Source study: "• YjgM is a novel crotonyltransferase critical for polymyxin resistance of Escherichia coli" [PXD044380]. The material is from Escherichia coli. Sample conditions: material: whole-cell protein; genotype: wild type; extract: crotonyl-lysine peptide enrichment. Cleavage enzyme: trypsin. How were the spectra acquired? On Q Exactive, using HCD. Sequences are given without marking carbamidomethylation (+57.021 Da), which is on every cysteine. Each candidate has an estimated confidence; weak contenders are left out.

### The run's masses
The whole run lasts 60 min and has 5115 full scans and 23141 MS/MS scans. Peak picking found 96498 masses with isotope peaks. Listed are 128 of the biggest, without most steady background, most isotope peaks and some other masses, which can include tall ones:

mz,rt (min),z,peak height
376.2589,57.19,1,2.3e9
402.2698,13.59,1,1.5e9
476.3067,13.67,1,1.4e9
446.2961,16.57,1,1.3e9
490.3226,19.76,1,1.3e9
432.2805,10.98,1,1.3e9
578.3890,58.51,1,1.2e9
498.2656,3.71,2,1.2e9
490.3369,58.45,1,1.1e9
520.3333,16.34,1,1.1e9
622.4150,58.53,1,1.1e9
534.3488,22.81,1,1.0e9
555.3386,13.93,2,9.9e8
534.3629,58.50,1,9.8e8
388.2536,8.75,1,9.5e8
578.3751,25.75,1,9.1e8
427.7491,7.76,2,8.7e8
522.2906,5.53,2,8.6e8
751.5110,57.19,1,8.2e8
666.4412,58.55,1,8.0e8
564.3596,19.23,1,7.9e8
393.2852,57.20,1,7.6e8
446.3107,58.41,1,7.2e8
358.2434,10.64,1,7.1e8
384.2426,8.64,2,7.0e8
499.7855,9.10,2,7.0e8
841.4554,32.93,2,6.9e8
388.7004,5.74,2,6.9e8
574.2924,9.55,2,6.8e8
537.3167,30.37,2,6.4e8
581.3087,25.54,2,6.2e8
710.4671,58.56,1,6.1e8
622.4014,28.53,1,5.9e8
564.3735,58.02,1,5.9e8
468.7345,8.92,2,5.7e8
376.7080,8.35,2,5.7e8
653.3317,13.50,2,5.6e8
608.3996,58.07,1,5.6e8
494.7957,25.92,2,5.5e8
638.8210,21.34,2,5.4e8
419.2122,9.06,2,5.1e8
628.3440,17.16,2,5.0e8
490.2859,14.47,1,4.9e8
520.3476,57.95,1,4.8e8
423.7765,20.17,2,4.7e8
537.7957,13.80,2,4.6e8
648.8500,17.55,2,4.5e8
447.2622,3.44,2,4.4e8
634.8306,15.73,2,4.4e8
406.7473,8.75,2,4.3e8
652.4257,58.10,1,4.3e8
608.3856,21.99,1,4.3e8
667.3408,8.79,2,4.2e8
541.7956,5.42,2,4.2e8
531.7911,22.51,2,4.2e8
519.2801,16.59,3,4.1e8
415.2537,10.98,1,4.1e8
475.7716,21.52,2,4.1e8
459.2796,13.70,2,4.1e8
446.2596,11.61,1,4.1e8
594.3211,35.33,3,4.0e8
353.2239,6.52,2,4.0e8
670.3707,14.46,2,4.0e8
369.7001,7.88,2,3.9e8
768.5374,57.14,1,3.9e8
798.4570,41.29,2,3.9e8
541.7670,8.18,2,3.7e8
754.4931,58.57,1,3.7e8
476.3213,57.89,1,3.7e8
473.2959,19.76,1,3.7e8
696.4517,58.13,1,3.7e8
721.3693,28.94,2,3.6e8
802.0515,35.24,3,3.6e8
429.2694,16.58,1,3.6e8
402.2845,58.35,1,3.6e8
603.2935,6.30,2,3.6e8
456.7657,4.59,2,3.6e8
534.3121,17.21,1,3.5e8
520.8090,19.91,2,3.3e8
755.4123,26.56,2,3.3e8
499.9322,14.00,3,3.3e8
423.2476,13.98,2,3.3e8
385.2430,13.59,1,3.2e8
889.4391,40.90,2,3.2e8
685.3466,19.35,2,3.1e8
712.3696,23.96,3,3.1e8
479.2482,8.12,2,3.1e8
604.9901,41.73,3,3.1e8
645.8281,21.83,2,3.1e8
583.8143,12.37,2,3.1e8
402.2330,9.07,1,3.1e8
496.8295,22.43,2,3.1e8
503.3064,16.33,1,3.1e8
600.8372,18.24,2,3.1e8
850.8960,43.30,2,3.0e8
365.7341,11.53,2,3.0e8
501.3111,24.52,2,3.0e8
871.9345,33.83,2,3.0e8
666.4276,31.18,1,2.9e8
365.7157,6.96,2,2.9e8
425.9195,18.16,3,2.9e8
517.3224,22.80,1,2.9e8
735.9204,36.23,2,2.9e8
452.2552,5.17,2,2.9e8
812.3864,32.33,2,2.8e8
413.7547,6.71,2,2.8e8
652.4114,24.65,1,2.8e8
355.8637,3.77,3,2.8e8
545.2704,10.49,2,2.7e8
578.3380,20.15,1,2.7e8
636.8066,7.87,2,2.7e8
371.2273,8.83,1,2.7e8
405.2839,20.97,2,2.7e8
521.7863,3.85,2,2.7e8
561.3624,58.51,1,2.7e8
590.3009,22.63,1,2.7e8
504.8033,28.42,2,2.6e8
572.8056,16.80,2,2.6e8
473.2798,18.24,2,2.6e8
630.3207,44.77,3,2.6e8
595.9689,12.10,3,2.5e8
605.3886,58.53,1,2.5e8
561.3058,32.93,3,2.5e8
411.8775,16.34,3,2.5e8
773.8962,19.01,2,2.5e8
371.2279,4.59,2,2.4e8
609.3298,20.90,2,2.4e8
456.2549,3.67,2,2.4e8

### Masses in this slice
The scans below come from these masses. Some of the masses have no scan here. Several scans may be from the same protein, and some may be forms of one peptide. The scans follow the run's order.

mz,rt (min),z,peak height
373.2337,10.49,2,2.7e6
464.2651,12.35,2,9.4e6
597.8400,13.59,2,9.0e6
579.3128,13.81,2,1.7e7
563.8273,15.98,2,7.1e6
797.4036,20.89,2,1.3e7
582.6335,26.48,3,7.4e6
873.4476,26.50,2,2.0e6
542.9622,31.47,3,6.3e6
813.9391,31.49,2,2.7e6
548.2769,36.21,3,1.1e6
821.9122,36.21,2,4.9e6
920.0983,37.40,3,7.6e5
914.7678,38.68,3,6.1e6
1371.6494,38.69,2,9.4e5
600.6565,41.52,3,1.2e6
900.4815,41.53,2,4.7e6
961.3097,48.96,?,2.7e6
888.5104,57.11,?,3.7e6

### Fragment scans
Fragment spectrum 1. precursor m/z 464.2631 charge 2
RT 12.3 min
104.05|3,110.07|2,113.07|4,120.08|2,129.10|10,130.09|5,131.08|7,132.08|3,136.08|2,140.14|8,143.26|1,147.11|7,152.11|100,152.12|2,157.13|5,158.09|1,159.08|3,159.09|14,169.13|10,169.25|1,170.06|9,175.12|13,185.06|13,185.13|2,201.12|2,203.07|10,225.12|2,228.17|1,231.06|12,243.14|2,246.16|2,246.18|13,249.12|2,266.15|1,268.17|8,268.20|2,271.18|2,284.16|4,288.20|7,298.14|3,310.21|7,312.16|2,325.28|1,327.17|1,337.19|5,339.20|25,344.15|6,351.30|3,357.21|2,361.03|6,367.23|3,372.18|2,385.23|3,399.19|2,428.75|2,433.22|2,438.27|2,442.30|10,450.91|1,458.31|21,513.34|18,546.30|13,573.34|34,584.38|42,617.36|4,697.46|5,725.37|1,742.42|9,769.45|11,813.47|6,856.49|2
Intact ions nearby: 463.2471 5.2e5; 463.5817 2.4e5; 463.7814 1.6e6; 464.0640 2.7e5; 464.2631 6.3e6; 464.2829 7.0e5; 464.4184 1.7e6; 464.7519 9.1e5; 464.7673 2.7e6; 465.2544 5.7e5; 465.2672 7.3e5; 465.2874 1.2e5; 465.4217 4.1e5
Match: DDIAAK[Crotonyl]VK
Match confidence: fairly high
Close rivals: none
Protein: Periplasmic chaperone PpiD (ppiD, P0ADY1)
Explained peaks: 584.38 (y5); 339.20 (internal-AAK[Crotonyl]); 513.34 (y4); 246.18 (y2); 231.06 (b2); 203.07 (a2); 442.30 (y3); 129.10 (y1-H2O); 147.11 (y1); 344.15 (b3); 697.46 (y6); 130.09 (y1-NH3); 367.23 (internal-AK[Crotonyl]V); 438.27 (internal-AAK[Crotonyl]V); 228.17 (y2-H2O)

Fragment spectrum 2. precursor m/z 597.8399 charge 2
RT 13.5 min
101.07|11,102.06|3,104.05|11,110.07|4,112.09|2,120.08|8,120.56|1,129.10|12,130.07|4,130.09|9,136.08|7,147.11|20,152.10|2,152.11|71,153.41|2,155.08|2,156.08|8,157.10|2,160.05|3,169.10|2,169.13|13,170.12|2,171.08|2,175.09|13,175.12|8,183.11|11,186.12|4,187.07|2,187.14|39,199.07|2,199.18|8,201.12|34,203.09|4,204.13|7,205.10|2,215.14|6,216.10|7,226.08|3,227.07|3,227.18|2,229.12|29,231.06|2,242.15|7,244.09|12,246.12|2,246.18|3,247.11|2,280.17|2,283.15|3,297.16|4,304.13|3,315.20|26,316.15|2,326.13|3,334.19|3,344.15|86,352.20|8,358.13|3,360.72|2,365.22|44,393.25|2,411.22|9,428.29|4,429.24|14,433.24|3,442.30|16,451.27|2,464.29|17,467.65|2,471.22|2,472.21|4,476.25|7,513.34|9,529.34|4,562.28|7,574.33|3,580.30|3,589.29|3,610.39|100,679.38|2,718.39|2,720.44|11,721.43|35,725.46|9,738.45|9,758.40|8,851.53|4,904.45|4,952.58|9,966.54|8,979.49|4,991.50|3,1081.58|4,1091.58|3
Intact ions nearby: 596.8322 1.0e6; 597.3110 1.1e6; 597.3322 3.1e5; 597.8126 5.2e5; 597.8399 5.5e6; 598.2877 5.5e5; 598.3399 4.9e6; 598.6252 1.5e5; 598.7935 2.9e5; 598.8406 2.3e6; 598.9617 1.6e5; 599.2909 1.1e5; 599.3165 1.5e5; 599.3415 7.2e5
Match: LDDIQPAK[Crotonyl]VK
Match confidence: high
Close rivals: none
Protein: Periplasmic chaperone PpiD (ppiD, P0ADY1)
Explained peaks: 610.39 (y5); 344.15 (b3); 365.22 (internal-PAK[Crotonyl]); 721.43 (y6-NH3); 201.12 (a2); 229.12 (b2); 147.11 (y1); 464.29 (internal-PAK[Crotonyl]V); 442.30 (y3); 129.10 (y1-H2O); 101.07 (immonium Q); 738.45 (y6); 513.34 (y4); 130.09 (y1-NH3); 297.16 (internal-QPA); 1081.58 (y9); 472.21 (internal-DDIQ); 851.53 (y7); 326.13 (b3-H2O); 246.18 (y2); 316.15 (a3)

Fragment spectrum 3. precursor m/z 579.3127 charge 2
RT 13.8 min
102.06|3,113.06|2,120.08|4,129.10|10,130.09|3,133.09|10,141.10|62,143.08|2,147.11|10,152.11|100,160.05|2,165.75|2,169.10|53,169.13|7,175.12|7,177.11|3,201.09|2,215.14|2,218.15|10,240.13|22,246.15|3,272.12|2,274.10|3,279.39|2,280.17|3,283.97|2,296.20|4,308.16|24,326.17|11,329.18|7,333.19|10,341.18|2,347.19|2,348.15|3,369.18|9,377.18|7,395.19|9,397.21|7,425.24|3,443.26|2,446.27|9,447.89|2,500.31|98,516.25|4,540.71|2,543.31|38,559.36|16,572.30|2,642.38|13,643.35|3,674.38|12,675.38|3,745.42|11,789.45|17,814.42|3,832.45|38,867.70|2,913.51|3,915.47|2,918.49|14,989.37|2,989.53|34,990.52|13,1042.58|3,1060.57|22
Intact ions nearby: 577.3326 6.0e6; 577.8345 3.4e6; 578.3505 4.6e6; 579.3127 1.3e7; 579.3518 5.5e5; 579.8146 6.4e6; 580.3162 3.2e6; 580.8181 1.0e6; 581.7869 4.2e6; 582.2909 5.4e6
Match: EK[Crotonyl]SADIISAR
Match confidence: high
Close rivals: none
Protein: Periplasmic chaperone PpiD (ppiD, P0ADY1)
Explained peaks: 832.45 (y8); 308.16 (b2-H2O); 559.36 (y5); 674.38 (y6); 745.42 (y7); 326.17 (b2); 333.19 (y3); 446.27 (y4); 395.19 (b3-H2O); 329.18 (y6-NH3++); 175.12 (y1); 102.06 (a1); 246.15 (y2); 274.10 (internal-SAD)

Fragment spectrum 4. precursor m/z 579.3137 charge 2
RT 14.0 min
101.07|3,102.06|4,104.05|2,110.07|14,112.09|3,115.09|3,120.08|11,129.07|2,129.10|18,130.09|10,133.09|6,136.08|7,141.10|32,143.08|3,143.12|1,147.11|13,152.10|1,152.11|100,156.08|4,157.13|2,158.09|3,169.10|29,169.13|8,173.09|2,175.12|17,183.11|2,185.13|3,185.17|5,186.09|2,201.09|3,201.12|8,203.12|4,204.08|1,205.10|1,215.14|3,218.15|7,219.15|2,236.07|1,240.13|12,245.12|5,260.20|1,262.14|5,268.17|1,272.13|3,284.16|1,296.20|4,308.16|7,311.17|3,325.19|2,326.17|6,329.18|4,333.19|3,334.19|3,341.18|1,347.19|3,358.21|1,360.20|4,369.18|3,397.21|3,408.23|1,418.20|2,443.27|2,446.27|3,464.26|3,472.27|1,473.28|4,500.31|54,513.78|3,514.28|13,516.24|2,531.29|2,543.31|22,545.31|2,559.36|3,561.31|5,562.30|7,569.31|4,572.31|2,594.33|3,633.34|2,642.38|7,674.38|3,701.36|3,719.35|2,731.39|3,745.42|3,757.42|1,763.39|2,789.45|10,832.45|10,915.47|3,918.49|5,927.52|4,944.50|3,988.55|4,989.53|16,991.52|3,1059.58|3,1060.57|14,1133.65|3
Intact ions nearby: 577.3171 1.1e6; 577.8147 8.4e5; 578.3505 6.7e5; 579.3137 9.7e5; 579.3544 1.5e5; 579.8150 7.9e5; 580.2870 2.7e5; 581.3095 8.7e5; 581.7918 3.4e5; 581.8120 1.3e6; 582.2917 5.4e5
Same precursor as scan 3 and at about the same time. Shared peaks include that scan's b2, y1, y3, y4, y5, y6, y7 and y8.
Match: EK[Crotonyl]SADIISAR
Match confidence: fairly high
Close rivals: none
Protein: Periplasmic chaperone PpiD (ppiD, P0ADY1)
Explained peaks: 175.12 (y1); 832.45 (y8); 308.16 (b2-H2O); 326.17 (b2); 329.18 (y6-NH3++); 102.06 (a1); 674.38 (y6); 112.09 (immonium R-NH3); 446.27 (y4); 333.19 (y3); 559.36 (y5); 745.42 (y7); 158.09 (y1-NH3)

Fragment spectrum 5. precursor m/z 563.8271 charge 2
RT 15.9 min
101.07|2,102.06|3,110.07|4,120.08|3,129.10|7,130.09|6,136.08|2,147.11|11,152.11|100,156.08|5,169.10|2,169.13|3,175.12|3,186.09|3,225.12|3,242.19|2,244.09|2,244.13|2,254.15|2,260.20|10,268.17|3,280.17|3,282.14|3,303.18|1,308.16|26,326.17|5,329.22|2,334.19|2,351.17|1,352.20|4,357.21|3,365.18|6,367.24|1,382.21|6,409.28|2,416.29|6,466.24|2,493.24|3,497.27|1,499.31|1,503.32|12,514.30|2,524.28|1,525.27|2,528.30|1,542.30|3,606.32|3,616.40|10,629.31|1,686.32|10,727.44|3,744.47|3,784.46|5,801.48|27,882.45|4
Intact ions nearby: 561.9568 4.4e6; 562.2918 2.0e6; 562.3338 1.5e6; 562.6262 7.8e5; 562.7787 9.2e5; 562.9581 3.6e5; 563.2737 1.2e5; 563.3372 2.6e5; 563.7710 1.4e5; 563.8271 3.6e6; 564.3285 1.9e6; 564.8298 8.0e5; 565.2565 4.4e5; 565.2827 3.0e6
Match: EK[Crotonyl]GQLSGVIK
Match confidence: high
Close rivals: none
Protein: Periplasmic chaperone PpiD (ppiD, P0ADY1)
Explained peaks: 801.48 (y8); 308.16 (b2-H2O); 503.32 (y5); 147.11 (y1); 260.20 (y2); 616.40 (y6); 129.10 (y1-H2O); 382.21 (internal-K[Crotonyl]GQ); 365.18 (b3-H2O); 130.09 (y1-NH3); 416.29 (y4); 784.46 (y8-NH3); 326.17 (b2); 493.24 (b4-H2O); 727.44 (y7-NH3); 357.21 (internal-LSGV); 102.06 (a1); 744.47 (y7); 186.09 (internal-GQ); 606.32 (b5-H2O); 244.13 (internal-SGV); 101.07 (immonium Q); 242.19 (y2-H2O); 254.15 (internal-K[Crotonyl]G); 499.31 (y9++)

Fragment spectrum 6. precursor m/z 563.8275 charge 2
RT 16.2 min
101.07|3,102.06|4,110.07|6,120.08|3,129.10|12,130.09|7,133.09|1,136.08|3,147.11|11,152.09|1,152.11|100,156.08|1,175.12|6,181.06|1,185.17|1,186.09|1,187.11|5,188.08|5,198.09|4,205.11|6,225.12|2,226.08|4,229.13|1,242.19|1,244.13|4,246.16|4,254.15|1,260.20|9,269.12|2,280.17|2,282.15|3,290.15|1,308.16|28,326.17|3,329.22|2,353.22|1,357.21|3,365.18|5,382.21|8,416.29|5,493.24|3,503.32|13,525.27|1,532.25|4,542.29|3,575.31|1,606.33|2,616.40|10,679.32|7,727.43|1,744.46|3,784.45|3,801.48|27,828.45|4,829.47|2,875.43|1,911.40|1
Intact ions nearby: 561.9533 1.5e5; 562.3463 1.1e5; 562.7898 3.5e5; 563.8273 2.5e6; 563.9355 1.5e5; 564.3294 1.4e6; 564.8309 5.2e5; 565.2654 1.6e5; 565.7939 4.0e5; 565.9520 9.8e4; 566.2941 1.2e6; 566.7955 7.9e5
Same precursor as scan 5 and at about the same time. Recurring here: that scan's b2, y1, y2, y4, y5, y6, y7 and y8.
Match: EK[Crotonyl]GQLSGVIK
Match confidence: high
Close rivals: none
Protein: Periplasmic chaperone PpiD (ppiD, P0ADY1)
Explained peaks: 308.16 (b2-H2O); 801.48 (y8); 503.32 (y5); 129.10 (y1-H2O); 147.11 (y1); 616.40 (y6); 260.20 (y2); 382.21 (internal-K[Crotonyl]GQ); 130.09 (y1-NH3); 416.29 (y4); 365.18 (b3-H2O); 244.13 (internal-SGV); 102.06 (a1); 493.24 (b4-H2O); 357.21 (internal-LSGV); 326.17 (b2); 784.45 (y8-NH3); 101.07 (immonium Q); 744.46 (y7); 606.33 (b5-H2O); 242.19 (y2-H2O); 727.43 (y7-NH3)

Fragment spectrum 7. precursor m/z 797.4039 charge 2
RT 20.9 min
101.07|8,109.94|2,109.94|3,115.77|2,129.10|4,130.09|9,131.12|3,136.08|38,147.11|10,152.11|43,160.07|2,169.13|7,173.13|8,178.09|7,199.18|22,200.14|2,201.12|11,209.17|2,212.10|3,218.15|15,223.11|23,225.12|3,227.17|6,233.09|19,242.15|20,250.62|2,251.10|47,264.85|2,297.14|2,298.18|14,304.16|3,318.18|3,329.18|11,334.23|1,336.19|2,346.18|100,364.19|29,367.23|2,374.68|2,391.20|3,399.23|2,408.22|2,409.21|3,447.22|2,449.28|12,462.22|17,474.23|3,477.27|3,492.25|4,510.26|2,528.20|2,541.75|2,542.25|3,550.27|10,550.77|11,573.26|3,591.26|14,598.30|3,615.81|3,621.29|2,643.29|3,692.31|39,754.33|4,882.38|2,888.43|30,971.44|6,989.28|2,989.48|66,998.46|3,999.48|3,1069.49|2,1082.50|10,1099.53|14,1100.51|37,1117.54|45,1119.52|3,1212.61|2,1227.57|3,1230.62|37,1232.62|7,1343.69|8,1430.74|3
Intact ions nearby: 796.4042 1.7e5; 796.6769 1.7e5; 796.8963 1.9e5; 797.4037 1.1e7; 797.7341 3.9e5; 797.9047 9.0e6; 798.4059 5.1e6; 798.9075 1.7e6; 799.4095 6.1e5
Match: YSIIQTK[Crotonyl]TEDEAK
Match confidence: high
Close rivals: none
Protein: Periplasmic chaperone PpiD (ppiD, P0ADY1)
Explained peaks: 346.18 (b3-H2O); 989.48 (y8); 251.10 (b2); 1117.54 (y9); 692.31 (y6); 136.08 (immonium Y); 1100.51 (y9-NH3); 1230.62 (y10); 888.43 (y7); 364.19 (b3); 223.11 (a2); 199.18 (internal-II-CO); 242.15 (internal-IQ); 233.09 (b2-H2O); 462.22 (y4); 218.15 (y2); 591.26 (y5); 1099.53 (y9-H2O); 298.18 (internal-TK[Crotonyl]); 449.28 (a4); 201.12 (y2-NH3); 550.77 (y9-NH3++); 329.18 (y3-H2O); 147.11 (y1); 550.27 (y9-H2O++); 130.09 (y1-NH3); 101.07 (immonium Q); 227.17 (internal-II); 129.10 (y1-H2O); 615.81 (y10++); 477.27 (b4); 542.25 (internal-K[Crotonyl]TED); 1430.74 (y12); 573.26 (y5-H2O); 1212.61 (y10-H2O); 336.19 (a3); 399.23 (internal-TK[Crotonyl]T); 200.14 (y2-H2O)

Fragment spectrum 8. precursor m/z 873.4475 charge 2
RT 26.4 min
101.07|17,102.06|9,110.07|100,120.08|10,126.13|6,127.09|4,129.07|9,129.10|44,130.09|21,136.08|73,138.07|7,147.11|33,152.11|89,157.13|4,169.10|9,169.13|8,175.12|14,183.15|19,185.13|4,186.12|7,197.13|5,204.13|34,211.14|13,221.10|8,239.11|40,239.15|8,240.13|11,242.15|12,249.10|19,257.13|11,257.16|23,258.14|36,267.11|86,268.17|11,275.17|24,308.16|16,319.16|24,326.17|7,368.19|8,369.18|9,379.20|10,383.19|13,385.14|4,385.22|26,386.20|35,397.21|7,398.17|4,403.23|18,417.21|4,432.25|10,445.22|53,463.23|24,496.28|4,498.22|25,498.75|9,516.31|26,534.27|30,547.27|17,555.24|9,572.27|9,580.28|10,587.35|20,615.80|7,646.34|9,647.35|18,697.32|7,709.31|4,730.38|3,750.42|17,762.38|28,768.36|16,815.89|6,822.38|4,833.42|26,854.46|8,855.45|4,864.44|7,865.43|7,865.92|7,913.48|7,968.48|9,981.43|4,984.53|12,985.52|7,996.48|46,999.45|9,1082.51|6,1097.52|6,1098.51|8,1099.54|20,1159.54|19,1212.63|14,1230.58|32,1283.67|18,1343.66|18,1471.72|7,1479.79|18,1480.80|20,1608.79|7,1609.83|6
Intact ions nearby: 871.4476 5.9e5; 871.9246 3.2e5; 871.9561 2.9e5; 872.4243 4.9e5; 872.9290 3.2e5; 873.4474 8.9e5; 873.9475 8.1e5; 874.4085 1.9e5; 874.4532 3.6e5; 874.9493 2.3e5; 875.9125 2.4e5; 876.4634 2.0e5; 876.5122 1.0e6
Match: HEK[Crotonyl]ALDAYYALQQK
Match confidence: high
Close rivals: none
Protein: Periplasmic chaperone PpiD (ppiD, P0ADY1)
Explained peaks: 110.07 (immonium H); 267.11 (b2); 136.08 (immonium Y); 445.22 (b3-H2O); 996.48 (b8); 129.10 (y1-H2O); 239.11 (a2); 258.14 (y2-NH3); 386.20 (y3-NH3); 147.11 (y1); 1230.58 (b10); 534.27 (b4); 762.38 (b6); 833.42 (b7); 516.31 (y4); 385.22 (y3-H2O); 463.23 (b3); 275.17 (y2); 257.16 (y2-H2O); 130.09 (y1-NH3); 1099.54 (y9); 587.35 (y5); 1480.80 (y12 13C); 249.10 (b2-H2O); 1159.54 (b9); 1283.67 (y11); 403.23 (y3); 1479.79 (y12); 1343.66 (b11); 647.35 (b5); 101.07 (immonium Q); 750.42 (y6); 308.16 (internal-EK[Crotonyl]-H2O); 1212.63 (y10); 242.15 (internal-LQ); 257.13 (internal-QQ); 268.17 (internal-K[Crotonyl]A); 379.20 (internal-EK[Crotonyl]A-H2O); 580.28 (b9++); 102.06 (immonium E); 498.75 (b8++); 864.44 (prec-H2O++); 1471.72 (b12); 397.21 (internal-EK[Crotonyl]A); 913.48 (y7); 326.17 (internal-EK[Crotonyl]); 615.80 (b10++); 1082.51 (y9-NH3); 185.13 (internal-AL); 398.17 (internal-AYY); 157.13 (internal-AL-CO); 496.28 (internal-K[Crotonyl]ALD); 417.21 (b7++)

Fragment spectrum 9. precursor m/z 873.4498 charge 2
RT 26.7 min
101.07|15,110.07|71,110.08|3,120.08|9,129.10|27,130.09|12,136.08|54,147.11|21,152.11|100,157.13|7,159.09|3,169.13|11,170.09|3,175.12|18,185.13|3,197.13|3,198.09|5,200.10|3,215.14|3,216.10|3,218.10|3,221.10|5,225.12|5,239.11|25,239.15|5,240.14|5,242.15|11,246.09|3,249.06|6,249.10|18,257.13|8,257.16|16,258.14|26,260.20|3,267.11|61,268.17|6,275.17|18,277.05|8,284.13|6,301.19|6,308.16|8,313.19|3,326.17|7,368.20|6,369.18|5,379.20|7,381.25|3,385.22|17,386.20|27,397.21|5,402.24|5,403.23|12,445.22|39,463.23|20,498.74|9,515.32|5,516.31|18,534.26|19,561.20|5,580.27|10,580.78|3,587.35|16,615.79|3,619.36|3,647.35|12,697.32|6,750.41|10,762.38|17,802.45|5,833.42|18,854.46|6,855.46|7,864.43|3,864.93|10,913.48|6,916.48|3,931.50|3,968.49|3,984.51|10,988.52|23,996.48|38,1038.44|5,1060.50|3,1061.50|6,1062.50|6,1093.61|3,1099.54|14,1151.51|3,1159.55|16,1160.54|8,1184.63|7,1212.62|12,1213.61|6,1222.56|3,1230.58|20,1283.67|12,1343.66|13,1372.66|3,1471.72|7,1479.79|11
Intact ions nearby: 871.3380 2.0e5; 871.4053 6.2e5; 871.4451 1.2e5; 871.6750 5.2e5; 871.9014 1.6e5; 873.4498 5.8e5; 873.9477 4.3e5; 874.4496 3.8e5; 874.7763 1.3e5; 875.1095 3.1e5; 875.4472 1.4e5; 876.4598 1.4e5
Same precursor as scan 8 and at about the same time. Recurring here: scan 8's y4, y5, y6, y7, y9, y10, y11 and y12.
Match: HEK[Crotonyl]ALDAYYALQQK
Match confidence: high
Close rivals: none
Protein: Periplasmic chaperone PpiD (ppiD, P0ADY1)
Explained peaks: 110.07 (immonium H); 267.11 (b2); 136.08 (immonium Y); 445.22 (b3-H2O); 996.48 (b8); 129.10 (y1-H2O); 386.20 (y3-NH3); 258.14 (y2-NH3); 239.11 (a2); 147.11 (y1); 463.23 (b3); 1230.58 (b10); 534.26 (b4); 833.42 (b7); 249.10 (b2-H2O); 275.17 (y2); 516.31 (y4); 762.38 (b6); 385.22 (y3-H2O); 587.35 (y5); 1159.55 (b9); 257.16 (y2-H2O); 101.07 (immonium Q); 1099.54 (y9); 1343.66 (b11); 130.09 (y1-NH3); 647.35 (b5); 1212.62 (y10); 1283.67 (y11); 403.23 (y3); 1479.79 (y12); 242.15 (internal-LQ); 864.93 (prec-NH3++); 984.51 (y8); 580.27 (b9++); 750.41 (y6); 498.74 (b8++); 308.16 (internal-EK[Crotonyl]-H2O); 257.13 (internal-QQ); 1471.72 (b12); 326.17 (internal-EK[Crotonyl]); 157.13 (internal-AL-CO); 379.20 (internal-EK[Crotonyl]A-H2O); 268.17 (internal-K[Crotonyl]A); 913.48 (y7); 397.21 (internal-EK[Crotonyl]A); 185.13 (internal-AL); 381.25 (internal-K[Crotonyl]AL); 313.19 (internal-ALQ); 864.43 (prec-H2O++); 615.79 (b10++)

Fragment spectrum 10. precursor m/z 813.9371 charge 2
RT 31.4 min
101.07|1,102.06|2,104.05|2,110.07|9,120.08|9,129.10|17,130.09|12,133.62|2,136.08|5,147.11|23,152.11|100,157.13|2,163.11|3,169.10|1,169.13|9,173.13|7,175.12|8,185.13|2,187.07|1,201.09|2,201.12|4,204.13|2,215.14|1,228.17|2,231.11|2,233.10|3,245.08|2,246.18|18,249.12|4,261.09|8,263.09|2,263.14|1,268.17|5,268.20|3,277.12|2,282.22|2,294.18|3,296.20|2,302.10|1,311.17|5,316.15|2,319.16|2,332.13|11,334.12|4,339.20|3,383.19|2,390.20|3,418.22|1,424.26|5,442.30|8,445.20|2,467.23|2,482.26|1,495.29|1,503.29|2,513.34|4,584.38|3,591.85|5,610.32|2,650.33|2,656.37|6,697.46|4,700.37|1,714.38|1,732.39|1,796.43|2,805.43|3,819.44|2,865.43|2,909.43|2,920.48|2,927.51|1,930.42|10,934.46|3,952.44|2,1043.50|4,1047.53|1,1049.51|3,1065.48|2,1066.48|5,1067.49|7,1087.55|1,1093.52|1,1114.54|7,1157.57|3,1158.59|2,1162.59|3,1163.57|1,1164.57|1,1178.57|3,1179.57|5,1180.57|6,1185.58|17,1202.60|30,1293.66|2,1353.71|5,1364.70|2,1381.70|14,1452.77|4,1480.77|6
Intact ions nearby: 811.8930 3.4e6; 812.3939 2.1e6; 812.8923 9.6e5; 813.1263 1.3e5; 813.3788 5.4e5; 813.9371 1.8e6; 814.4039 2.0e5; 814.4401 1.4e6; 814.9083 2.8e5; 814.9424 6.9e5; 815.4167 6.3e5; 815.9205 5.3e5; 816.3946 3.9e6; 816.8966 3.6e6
Against scan 1, this peptide measures about 699.35 Da heavier. The peaks in common include that scan's y1, y2, y3, y4, y5 and y6. Moved by the same mass: that scan's b2 to 930.42 (b8 here), b3 to 1043.50 (b9 here).
Match: SLDEVRDDIAAK[Crotonyl]VK
Match confidence: high
Close rivals: none
Protein: Periplasmic chaperone PpiD (ppiD, P0ADY1)
Explained peaks: 147.11 (y1); 246.18 (y2); 1185.58 (b11); 129.10 (y1-H2O); 1381.70 (b12); 130.09 (y1-NH3); 930.42 (b8); 442.30 (y3); 1114.54 (b10); 173.13 (a2); 656.37 (y11++); 1480.77 (b13); 1353.71 (a12); 591.85 (y10++); 513.34 (y4); 1043.50 (b9); 697.46 (y6); 1452.77 (a13); 201.12 (b2); 805.43 (prec-NH3++); 584.38 (y5); 339.20 (internal-AAK[Crotonyl]); 102.06 (immonium E); 228.17 (y2-H2O); 316.15 (b3); 927.51 (y8); 700.37 (b6)

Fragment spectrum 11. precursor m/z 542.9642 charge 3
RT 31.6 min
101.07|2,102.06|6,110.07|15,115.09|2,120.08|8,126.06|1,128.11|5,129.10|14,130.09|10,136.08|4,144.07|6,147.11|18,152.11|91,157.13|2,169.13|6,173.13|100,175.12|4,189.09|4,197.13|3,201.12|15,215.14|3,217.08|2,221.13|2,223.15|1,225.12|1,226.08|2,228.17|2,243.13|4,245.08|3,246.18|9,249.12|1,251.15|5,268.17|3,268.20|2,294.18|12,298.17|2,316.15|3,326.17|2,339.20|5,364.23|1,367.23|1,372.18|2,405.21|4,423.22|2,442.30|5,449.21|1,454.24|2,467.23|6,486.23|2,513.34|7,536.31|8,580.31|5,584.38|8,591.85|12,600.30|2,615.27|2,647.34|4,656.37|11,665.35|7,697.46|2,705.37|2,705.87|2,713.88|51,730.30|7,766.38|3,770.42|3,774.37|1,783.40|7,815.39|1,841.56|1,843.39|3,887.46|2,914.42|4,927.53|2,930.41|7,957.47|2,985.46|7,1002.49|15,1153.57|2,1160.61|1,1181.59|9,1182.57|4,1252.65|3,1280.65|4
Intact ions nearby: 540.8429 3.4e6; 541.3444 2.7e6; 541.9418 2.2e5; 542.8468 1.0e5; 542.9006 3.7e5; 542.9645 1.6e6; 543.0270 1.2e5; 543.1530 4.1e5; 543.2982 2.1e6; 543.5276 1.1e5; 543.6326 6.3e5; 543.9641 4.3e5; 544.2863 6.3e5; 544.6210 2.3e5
Same neutral mass as scan 10, at another charge and at about the same time. The peaks in common include scan 10's y1, y2, y3, y4, y5, y6, y10++ and y11++.
Match: SLDEVRDDIAAK[Crotonyl]VK
Match confidence: high
Close rivals: none
Protein: Periplasmic chaperone PpiD (ppiD, P0ADY1)
Explained peaks: 173.13 (a2); 713.88 (y12++); 147.11 (y1); 201.12 (b2); 129.10 (y1-H2O); 591.85 (y10++); 656.37 (y11++); 130.09 (y1-NH3); 246.18 (y2); 584.38 (y5); 513.34 (y4); 930.41 (b8); 102.06 (immonium E); 442.30 (y3); 339.20 (internal-AAK[Crotonyl]); 245.08 (internal-DE); 770.42 (y13++); 268.17 (internal-AK[Crotonyl]); 316.15 (b3); 217.08 (internal-DE-CO); 705.87 (y12-NH3++ 13C); 697.46 (y6); 705.37 (y12-NH3++); 228.17 (y2-H2O); 486.23 (internal-VRDD); 815.39 (b7); 367.23 (internal-AK[Crotonyl]V)

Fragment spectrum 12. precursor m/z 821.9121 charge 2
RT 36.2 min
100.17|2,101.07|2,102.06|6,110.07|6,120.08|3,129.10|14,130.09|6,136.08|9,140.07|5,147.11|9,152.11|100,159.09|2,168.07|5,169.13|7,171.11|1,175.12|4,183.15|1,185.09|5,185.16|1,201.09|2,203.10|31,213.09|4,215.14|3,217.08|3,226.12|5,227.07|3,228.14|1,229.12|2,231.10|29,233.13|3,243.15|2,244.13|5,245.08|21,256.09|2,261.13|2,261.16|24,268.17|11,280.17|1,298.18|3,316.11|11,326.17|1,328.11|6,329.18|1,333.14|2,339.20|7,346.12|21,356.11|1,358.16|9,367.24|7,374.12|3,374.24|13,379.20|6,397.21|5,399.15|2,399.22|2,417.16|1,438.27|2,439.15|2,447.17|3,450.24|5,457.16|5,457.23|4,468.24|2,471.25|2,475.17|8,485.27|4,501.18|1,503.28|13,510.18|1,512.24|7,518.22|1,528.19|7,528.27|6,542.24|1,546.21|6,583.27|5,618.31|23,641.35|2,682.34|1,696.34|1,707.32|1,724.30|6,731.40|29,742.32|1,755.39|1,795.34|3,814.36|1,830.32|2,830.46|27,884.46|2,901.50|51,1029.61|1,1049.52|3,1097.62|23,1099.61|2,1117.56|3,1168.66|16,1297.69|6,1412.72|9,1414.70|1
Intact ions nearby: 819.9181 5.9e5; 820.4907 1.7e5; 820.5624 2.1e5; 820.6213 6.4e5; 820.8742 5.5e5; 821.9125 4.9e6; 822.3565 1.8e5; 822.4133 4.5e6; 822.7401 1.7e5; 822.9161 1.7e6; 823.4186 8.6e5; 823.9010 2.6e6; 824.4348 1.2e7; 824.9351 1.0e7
Match: TEDEAK[Crotonyl]AVLDELNK
Match confidence: high
Close rivals: none
Protein: Periplasmic chaperone PpiD (ppiD, P0ADY1)
Explained peaks: 901.50 (y8); 203.10 (a2); 731.40 (y6); 231.10 (b2); 830.46 (y7); 261.16 (y2); 618.31 (y5); 1097.62 (y9); 346.12 (b3); 245.08 (internal-ED); 1168.66 (y10); 129.10 (y1-H2O); 503.28 (y4); 374.24 (y3); 268.17 (internal-AK[Crotonyl]); 316.11 (internal-DEA); 358.16 (internal-LDE); 147.11 (y1); 1412.72 (y12); 475.17 (b4); 367.24 (internal-K[Crotonyl]AV); 512.24 (internal-DEAK[Crotonyl]); 528.19 (b5-H2O); 339.20 (internal-AK[Crotonyl]A); 328.11 (b3-H2O); 546.21 (b5); 379.20 (internal-EAK[Crotonyl]-H2O); 102.06 (immonium E); 130.09 (y1-NH3); 397.21 (internal-EAK[Crotonyl]); 457.16 (b4-H2O); 244.13 (y2-NH3); 457.23 (internal-VLDE); 485.27 (y4-H2O); 213.09 (b2-H2O); 217.08 (internal-ED-CO); 227.07 (internal-ED-H2O); 447.17 (a4); 374.12 (internal-EDE); 438.27 (internal-AK[Crotonyl]AV); 201.09 (internal-EA); 399.22 (internal-AVLD); 229.12 (internal-LD); 471.25 (internal-LDEL); 243.15 (y2-H2O); 468.24 (internal-EAK[Crotonyl]A); 356.11 (internal-EDE-H2O); 742.32 (b6); 171.11 (internal-AV); 228.14 (internal-LN)

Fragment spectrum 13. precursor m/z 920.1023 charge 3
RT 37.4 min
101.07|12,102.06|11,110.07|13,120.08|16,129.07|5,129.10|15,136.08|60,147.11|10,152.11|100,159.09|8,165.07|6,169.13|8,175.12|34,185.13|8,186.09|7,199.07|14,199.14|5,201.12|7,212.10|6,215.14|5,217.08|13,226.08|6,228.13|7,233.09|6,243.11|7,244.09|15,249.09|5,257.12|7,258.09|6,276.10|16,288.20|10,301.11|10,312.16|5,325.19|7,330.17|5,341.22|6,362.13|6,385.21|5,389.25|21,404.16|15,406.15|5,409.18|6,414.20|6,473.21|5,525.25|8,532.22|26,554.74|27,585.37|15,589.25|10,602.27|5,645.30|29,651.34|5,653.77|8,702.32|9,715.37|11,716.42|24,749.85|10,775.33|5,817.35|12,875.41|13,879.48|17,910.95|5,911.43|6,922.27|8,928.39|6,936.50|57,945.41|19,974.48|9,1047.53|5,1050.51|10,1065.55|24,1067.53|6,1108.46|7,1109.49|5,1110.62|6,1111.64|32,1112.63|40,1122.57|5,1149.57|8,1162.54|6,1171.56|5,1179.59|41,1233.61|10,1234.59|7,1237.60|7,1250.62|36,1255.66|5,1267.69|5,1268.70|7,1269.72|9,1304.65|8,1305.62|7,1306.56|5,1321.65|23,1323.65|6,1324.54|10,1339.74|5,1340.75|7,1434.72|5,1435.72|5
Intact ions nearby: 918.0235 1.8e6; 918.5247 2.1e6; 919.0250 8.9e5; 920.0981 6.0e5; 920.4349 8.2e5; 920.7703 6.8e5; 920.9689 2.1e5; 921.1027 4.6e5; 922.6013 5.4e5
Match: M[Oxidation]QQQLGDQYSELAANEGYMK[Crotonyl]TLR
Match confidence: high
Close rivals: none
Protein: Periplasmic chaperone PpiD (ppiD, P0ADY1)
Explained peaks: 136.08 (immonium Y); 936.50 (y7); 1179.59 (y9); 1250.62 (y10); 175.12 (y1); 645.30 (b5); 532.22 (b4); 716.42 (y5); 1065.55 (y8); 1321.65 (y11); 389.25 (y3); 945.41 (b8); 879.48 (y6); 276.10 (b2); 585.37 (y4); 244.09 (internal-DQ); 404.16 (b3); 199.07 (internal-SE-H2O); 217.08 (internal-SE); 101.07 (immonium Q); 817.35 (b7); 102.06 (immonium E); 288.20 (y2); 1233.61 (y10-NH3); 1324.54 (b11); 301.11 (internal-GDQ); 702.32 (b6); 185.13 (internal-LA); 1108.46 (b9); 257.12 (internal-QQ); 186.09 (internal-AN); 258.09 (b2-H2O); 414.20 (internal-QLGD); 212.10 (b2-CH4SO); 928.39 (b8-NH3); 385.21 (internal-ELAA); 215.14 (internal-TL); 330.17 (internal-SEL); 312.16 (internal-SEL-H2O); 1047.53 (y8-H2O)

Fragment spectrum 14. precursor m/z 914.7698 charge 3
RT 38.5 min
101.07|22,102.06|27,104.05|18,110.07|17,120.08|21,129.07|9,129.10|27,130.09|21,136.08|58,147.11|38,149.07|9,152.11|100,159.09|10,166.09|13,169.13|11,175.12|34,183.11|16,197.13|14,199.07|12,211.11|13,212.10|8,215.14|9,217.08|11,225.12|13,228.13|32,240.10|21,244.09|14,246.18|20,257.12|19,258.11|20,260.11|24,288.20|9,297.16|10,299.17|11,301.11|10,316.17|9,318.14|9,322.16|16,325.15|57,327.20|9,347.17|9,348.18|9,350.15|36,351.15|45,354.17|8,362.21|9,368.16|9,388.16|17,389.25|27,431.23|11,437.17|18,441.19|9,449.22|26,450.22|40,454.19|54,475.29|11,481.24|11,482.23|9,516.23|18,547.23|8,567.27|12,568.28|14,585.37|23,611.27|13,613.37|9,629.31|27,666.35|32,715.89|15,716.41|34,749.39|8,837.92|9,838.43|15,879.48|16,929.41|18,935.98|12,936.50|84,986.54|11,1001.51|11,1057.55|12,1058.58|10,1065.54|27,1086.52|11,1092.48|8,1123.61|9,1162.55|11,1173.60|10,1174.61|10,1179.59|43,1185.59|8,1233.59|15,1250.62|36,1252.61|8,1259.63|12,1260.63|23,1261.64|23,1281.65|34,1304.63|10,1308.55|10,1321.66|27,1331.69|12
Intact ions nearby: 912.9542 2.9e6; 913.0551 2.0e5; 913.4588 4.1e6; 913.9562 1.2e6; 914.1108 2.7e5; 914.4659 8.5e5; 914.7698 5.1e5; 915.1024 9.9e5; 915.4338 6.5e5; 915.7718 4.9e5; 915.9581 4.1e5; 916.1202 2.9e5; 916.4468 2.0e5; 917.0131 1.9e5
Compared with scan 13, the neutral mass is about 16.00 Da lighter. Shared peaks include that scan's y4, y5, y6, y7, y8, y9, y10 and y11. Moved by the same mass: that scan's b2 to 260.11, b3 to 388.16, b4 to 516.23, b5 to 629.31, b8 to 929.41.
Match: MQQQLGDQYSELAANEGYMK[Crotonyl]TLR
Match confidence: high
Close rivals: none
Protein: Periplasmic chaperone PpiD (ppiD, P0ADY1)
Explained peaks: 936.50 (y7); 136.08 (immonium Y); 1179.59 (y9); 1250.62 (y10); 716.41 (y5); 175.12 (y1); 102.06 (immonium E); 1321.66 (y11); 1065.54 (y8); 629.31 (b5); 389.25 (y3); 260.11 (b2); 585.37 (y4); 101.07 (immonium Q); 257.12 (internal-AAN); 104.05 (immonium M); 516.23 (b4); 929.41 (b8); 388.16 (b3); 879.48 (y6); 1233.59 (y10-NH3); 1162.55 (y9-NH3); 299.17 (internal-QLG); 1308.55 (b11); 301.11 (internal-GDQ); 1304.63 (y11-NH3); 288.20 (y2); 1092.48 (b9)

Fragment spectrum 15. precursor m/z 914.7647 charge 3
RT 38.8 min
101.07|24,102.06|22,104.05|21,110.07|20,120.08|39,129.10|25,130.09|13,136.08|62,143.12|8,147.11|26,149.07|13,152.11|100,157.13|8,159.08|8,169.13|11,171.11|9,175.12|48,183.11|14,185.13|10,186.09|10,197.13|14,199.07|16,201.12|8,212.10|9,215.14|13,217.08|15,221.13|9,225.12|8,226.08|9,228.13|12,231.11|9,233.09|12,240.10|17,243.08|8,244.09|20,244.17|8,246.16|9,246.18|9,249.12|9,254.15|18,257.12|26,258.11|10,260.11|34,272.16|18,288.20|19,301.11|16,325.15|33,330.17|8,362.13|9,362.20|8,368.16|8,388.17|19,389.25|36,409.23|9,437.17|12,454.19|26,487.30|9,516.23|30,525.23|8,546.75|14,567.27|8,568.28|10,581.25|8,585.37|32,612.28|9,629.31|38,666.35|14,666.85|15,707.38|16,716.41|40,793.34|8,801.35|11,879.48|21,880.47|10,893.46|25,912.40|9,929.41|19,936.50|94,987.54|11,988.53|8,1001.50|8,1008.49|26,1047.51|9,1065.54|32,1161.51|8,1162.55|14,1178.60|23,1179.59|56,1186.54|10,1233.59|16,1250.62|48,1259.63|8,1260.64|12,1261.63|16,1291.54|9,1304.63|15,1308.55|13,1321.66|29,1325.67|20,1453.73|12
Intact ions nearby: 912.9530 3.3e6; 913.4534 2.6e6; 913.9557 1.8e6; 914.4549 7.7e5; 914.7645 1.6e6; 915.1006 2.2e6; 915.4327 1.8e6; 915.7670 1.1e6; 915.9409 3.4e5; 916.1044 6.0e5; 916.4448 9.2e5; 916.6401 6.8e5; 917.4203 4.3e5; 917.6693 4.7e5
Same precursor as scan 14 and at about the same time. The peaks in common include scan 14's y4, y5, y6, y7, y8, y9, y10 and y11.
Match: MQQQLGDQYSELAANEGYMK[Crotonyl]TLR
Match confidence: high
Close rivals: none
Protein: Periplasmic chaperone PpiD (ppiD, P0ADY1)
Explained peaks: 936.50 (y7); 136.08 (immonium Y); 1179.59 (y9); 1250.62 (y10); 175.12 (y1); 716.41 (y5); 629.31 (b5); 389.25 (y3); 260.11 (b2); 585.37 (y4); 1065.54 (y8); 516.23 (b4); 1321.66 (y11); 257.12 (internal-QQ); 101.07 (immonium Q); 102.06 (immonium E); 104.05 (immonium M); 879.48 (y6); 244.09 (internal-DQ); 388.17 (b3); 929.41 (b8); 288.20 (y2); 1233.59 (y10-NH3); 301.11 (internal-GDQ); 199.07 (internal-SE-H2O); 217.08 (internal-SE); 1304.63 (y11-NH3); 1162.55 (y9-NH3); 197.13 (internal-TL-H2O); 1308.55 (b11); 215.14 (internal-TL); 801.35 (b7); 186.09 (internal-AN); 185.13 (internal-LA); 612.28 (b5-NH3); 171.11 (internal-LG); 143.12 (internal-LG-CO); 330.17 (internal-SEL); 1161.51 (b10-H2O); 157.13 (internal-LA-CO); 243.08 (b2-NH3)

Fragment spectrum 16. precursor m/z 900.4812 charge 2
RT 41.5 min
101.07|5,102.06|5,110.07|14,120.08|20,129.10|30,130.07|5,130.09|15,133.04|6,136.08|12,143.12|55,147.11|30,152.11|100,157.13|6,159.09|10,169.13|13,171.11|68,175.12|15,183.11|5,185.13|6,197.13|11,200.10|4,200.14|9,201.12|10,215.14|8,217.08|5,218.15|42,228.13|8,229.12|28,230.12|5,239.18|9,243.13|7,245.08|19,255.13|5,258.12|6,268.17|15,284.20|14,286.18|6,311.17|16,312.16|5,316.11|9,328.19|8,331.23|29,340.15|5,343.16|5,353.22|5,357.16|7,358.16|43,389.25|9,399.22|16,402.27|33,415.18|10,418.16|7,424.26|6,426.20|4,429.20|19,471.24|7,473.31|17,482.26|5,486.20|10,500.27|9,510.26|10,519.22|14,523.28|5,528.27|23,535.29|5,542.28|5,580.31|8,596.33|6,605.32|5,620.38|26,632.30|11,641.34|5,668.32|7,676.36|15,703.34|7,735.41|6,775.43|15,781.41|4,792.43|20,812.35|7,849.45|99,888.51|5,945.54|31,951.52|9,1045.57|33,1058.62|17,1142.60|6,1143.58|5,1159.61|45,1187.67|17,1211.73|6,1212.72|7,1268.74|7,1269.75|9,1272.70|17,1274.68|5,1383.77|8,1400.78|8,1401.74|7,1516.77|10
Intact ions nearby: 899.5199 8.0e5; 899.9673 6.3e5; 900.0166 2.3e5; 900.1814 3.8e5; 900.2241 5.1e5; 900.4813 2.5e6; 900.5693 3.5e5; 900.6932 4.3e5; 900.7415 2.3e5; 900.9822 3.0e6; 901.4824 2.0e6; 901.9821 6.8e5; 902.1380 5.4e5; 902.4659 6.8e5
Match: AVLDELNK[Crotonyl]GGDFAALAK
Match confidence: high
Close rivals: none
Protein: Periplasmic chaperone PpiD (ppiD, P0ADY1)
Explained peaks: 849.45 (y9); 171.11 (b2); 143.12 (a2); 1159.61 (y11); 358.16 (internal-LDE); 218.15 (y2); 1045.57 (y10); 402.27 (y4); 147.11 (y1); 129.10 (y1-H2O); 331.23 (y3); 229.12 (internal-LD); 620.38 (y6); 528.27 (b5); 792.43 (y8); 120.08 (immonium F); 245.08 (internal-DE); 473.31 (y5); 1272.70 (y12); 399.22 (b4); 311.17 (internal-NK[Crotonyl]); 130.09 (y1-NH3); 284.20 (b3); 1516.77 (y14); 201.12 (y2-NH3); 510.26 (b5-H2O); 500.27 (a5); 951.52 (b8); 200.14 (y2-H2O); 228.13 (internal-LN); 580.31 (y11++); 215.14 (internal-EL-CO); 328.19 (internal-VLD); 1401.74 (y13); 471.24 (internal-LDEL); 243.13 (internal-EL); 735.41 (y7); 157.13 (internal-AL-CO); 185.13 (internal-AL); 523.28 (y10++); 102.06 (immonium E); 217.08 (internal-DE-CO); 340.15 (internal-LDE-H2O); 426.20 (internal-K[Crotonyl]GGD)

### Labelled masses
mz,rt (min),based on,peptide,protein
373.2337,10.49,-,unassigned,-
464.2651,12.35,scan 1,DDIAAK[Crotonyl]VK,ppiD
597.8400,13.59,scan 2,LDDIQPAK[Crotonyl]VK,ppiD
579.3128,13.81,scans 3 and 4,EK[Crotonyl]SADIISAR,ppiD
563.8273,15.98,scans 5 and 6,EK[Crotonyl]GQLSGVIK,ppiD
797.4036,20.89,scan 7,YSIIQTK[Crotonyl]TEDEAK,ppiD
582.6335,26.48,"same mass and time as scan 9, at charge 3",HEK[Crotonyl]ALDAYYALQQK,ppiD
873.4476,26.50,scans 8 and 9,HEK[Crotonyl]ALDAYYALQQK,ppiD
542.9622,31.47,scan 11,SLDEVRDDIAAK[Crotonyl]VK,ppiD
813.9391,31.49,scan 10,SLDEVRDDIAAK[Crotonyl]VK,ppiD
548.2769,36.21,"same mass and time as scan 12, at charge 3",TEDEAK[Crotonyl]AVLDELNK,ppiD
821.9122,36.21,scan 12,TEDEAK[Crotonyl]AVLDELNK,ppiD
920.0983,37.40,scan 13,M[Oxidation]QQQLGDQYSELAANEGYMK[Crotonyl]TLR,ppiD
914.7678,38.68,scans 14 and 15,MQQQLGDQYSELAANEGYMK[Crotonyl]TLR,ppiD
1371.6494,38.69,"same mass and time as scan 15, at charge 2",MQQQLGDQYSELAANEGYMK[Crotonyl]TLR,ppiD
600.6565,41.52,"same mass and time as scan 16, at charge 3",AVLDELNK[Crotonyl]GGDFAALAK,ppiD
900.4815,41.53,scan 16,AVLDELNK[Crotonyl]GGDFAALAK,ppiD
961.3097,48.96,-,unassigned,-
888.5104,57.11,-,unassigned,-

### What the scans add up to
- Scans 1, 2, 3, 4, 5, 6, 7, 8, 9, 10, 11, 12, 13, 14, 15 and 16: 10 peptides of Periplasmic chaperone PpiD (ppiD, P0ADY1). These scans cover residues 66-88, 271-310, 334-343 and 353-390 of its 623 residues.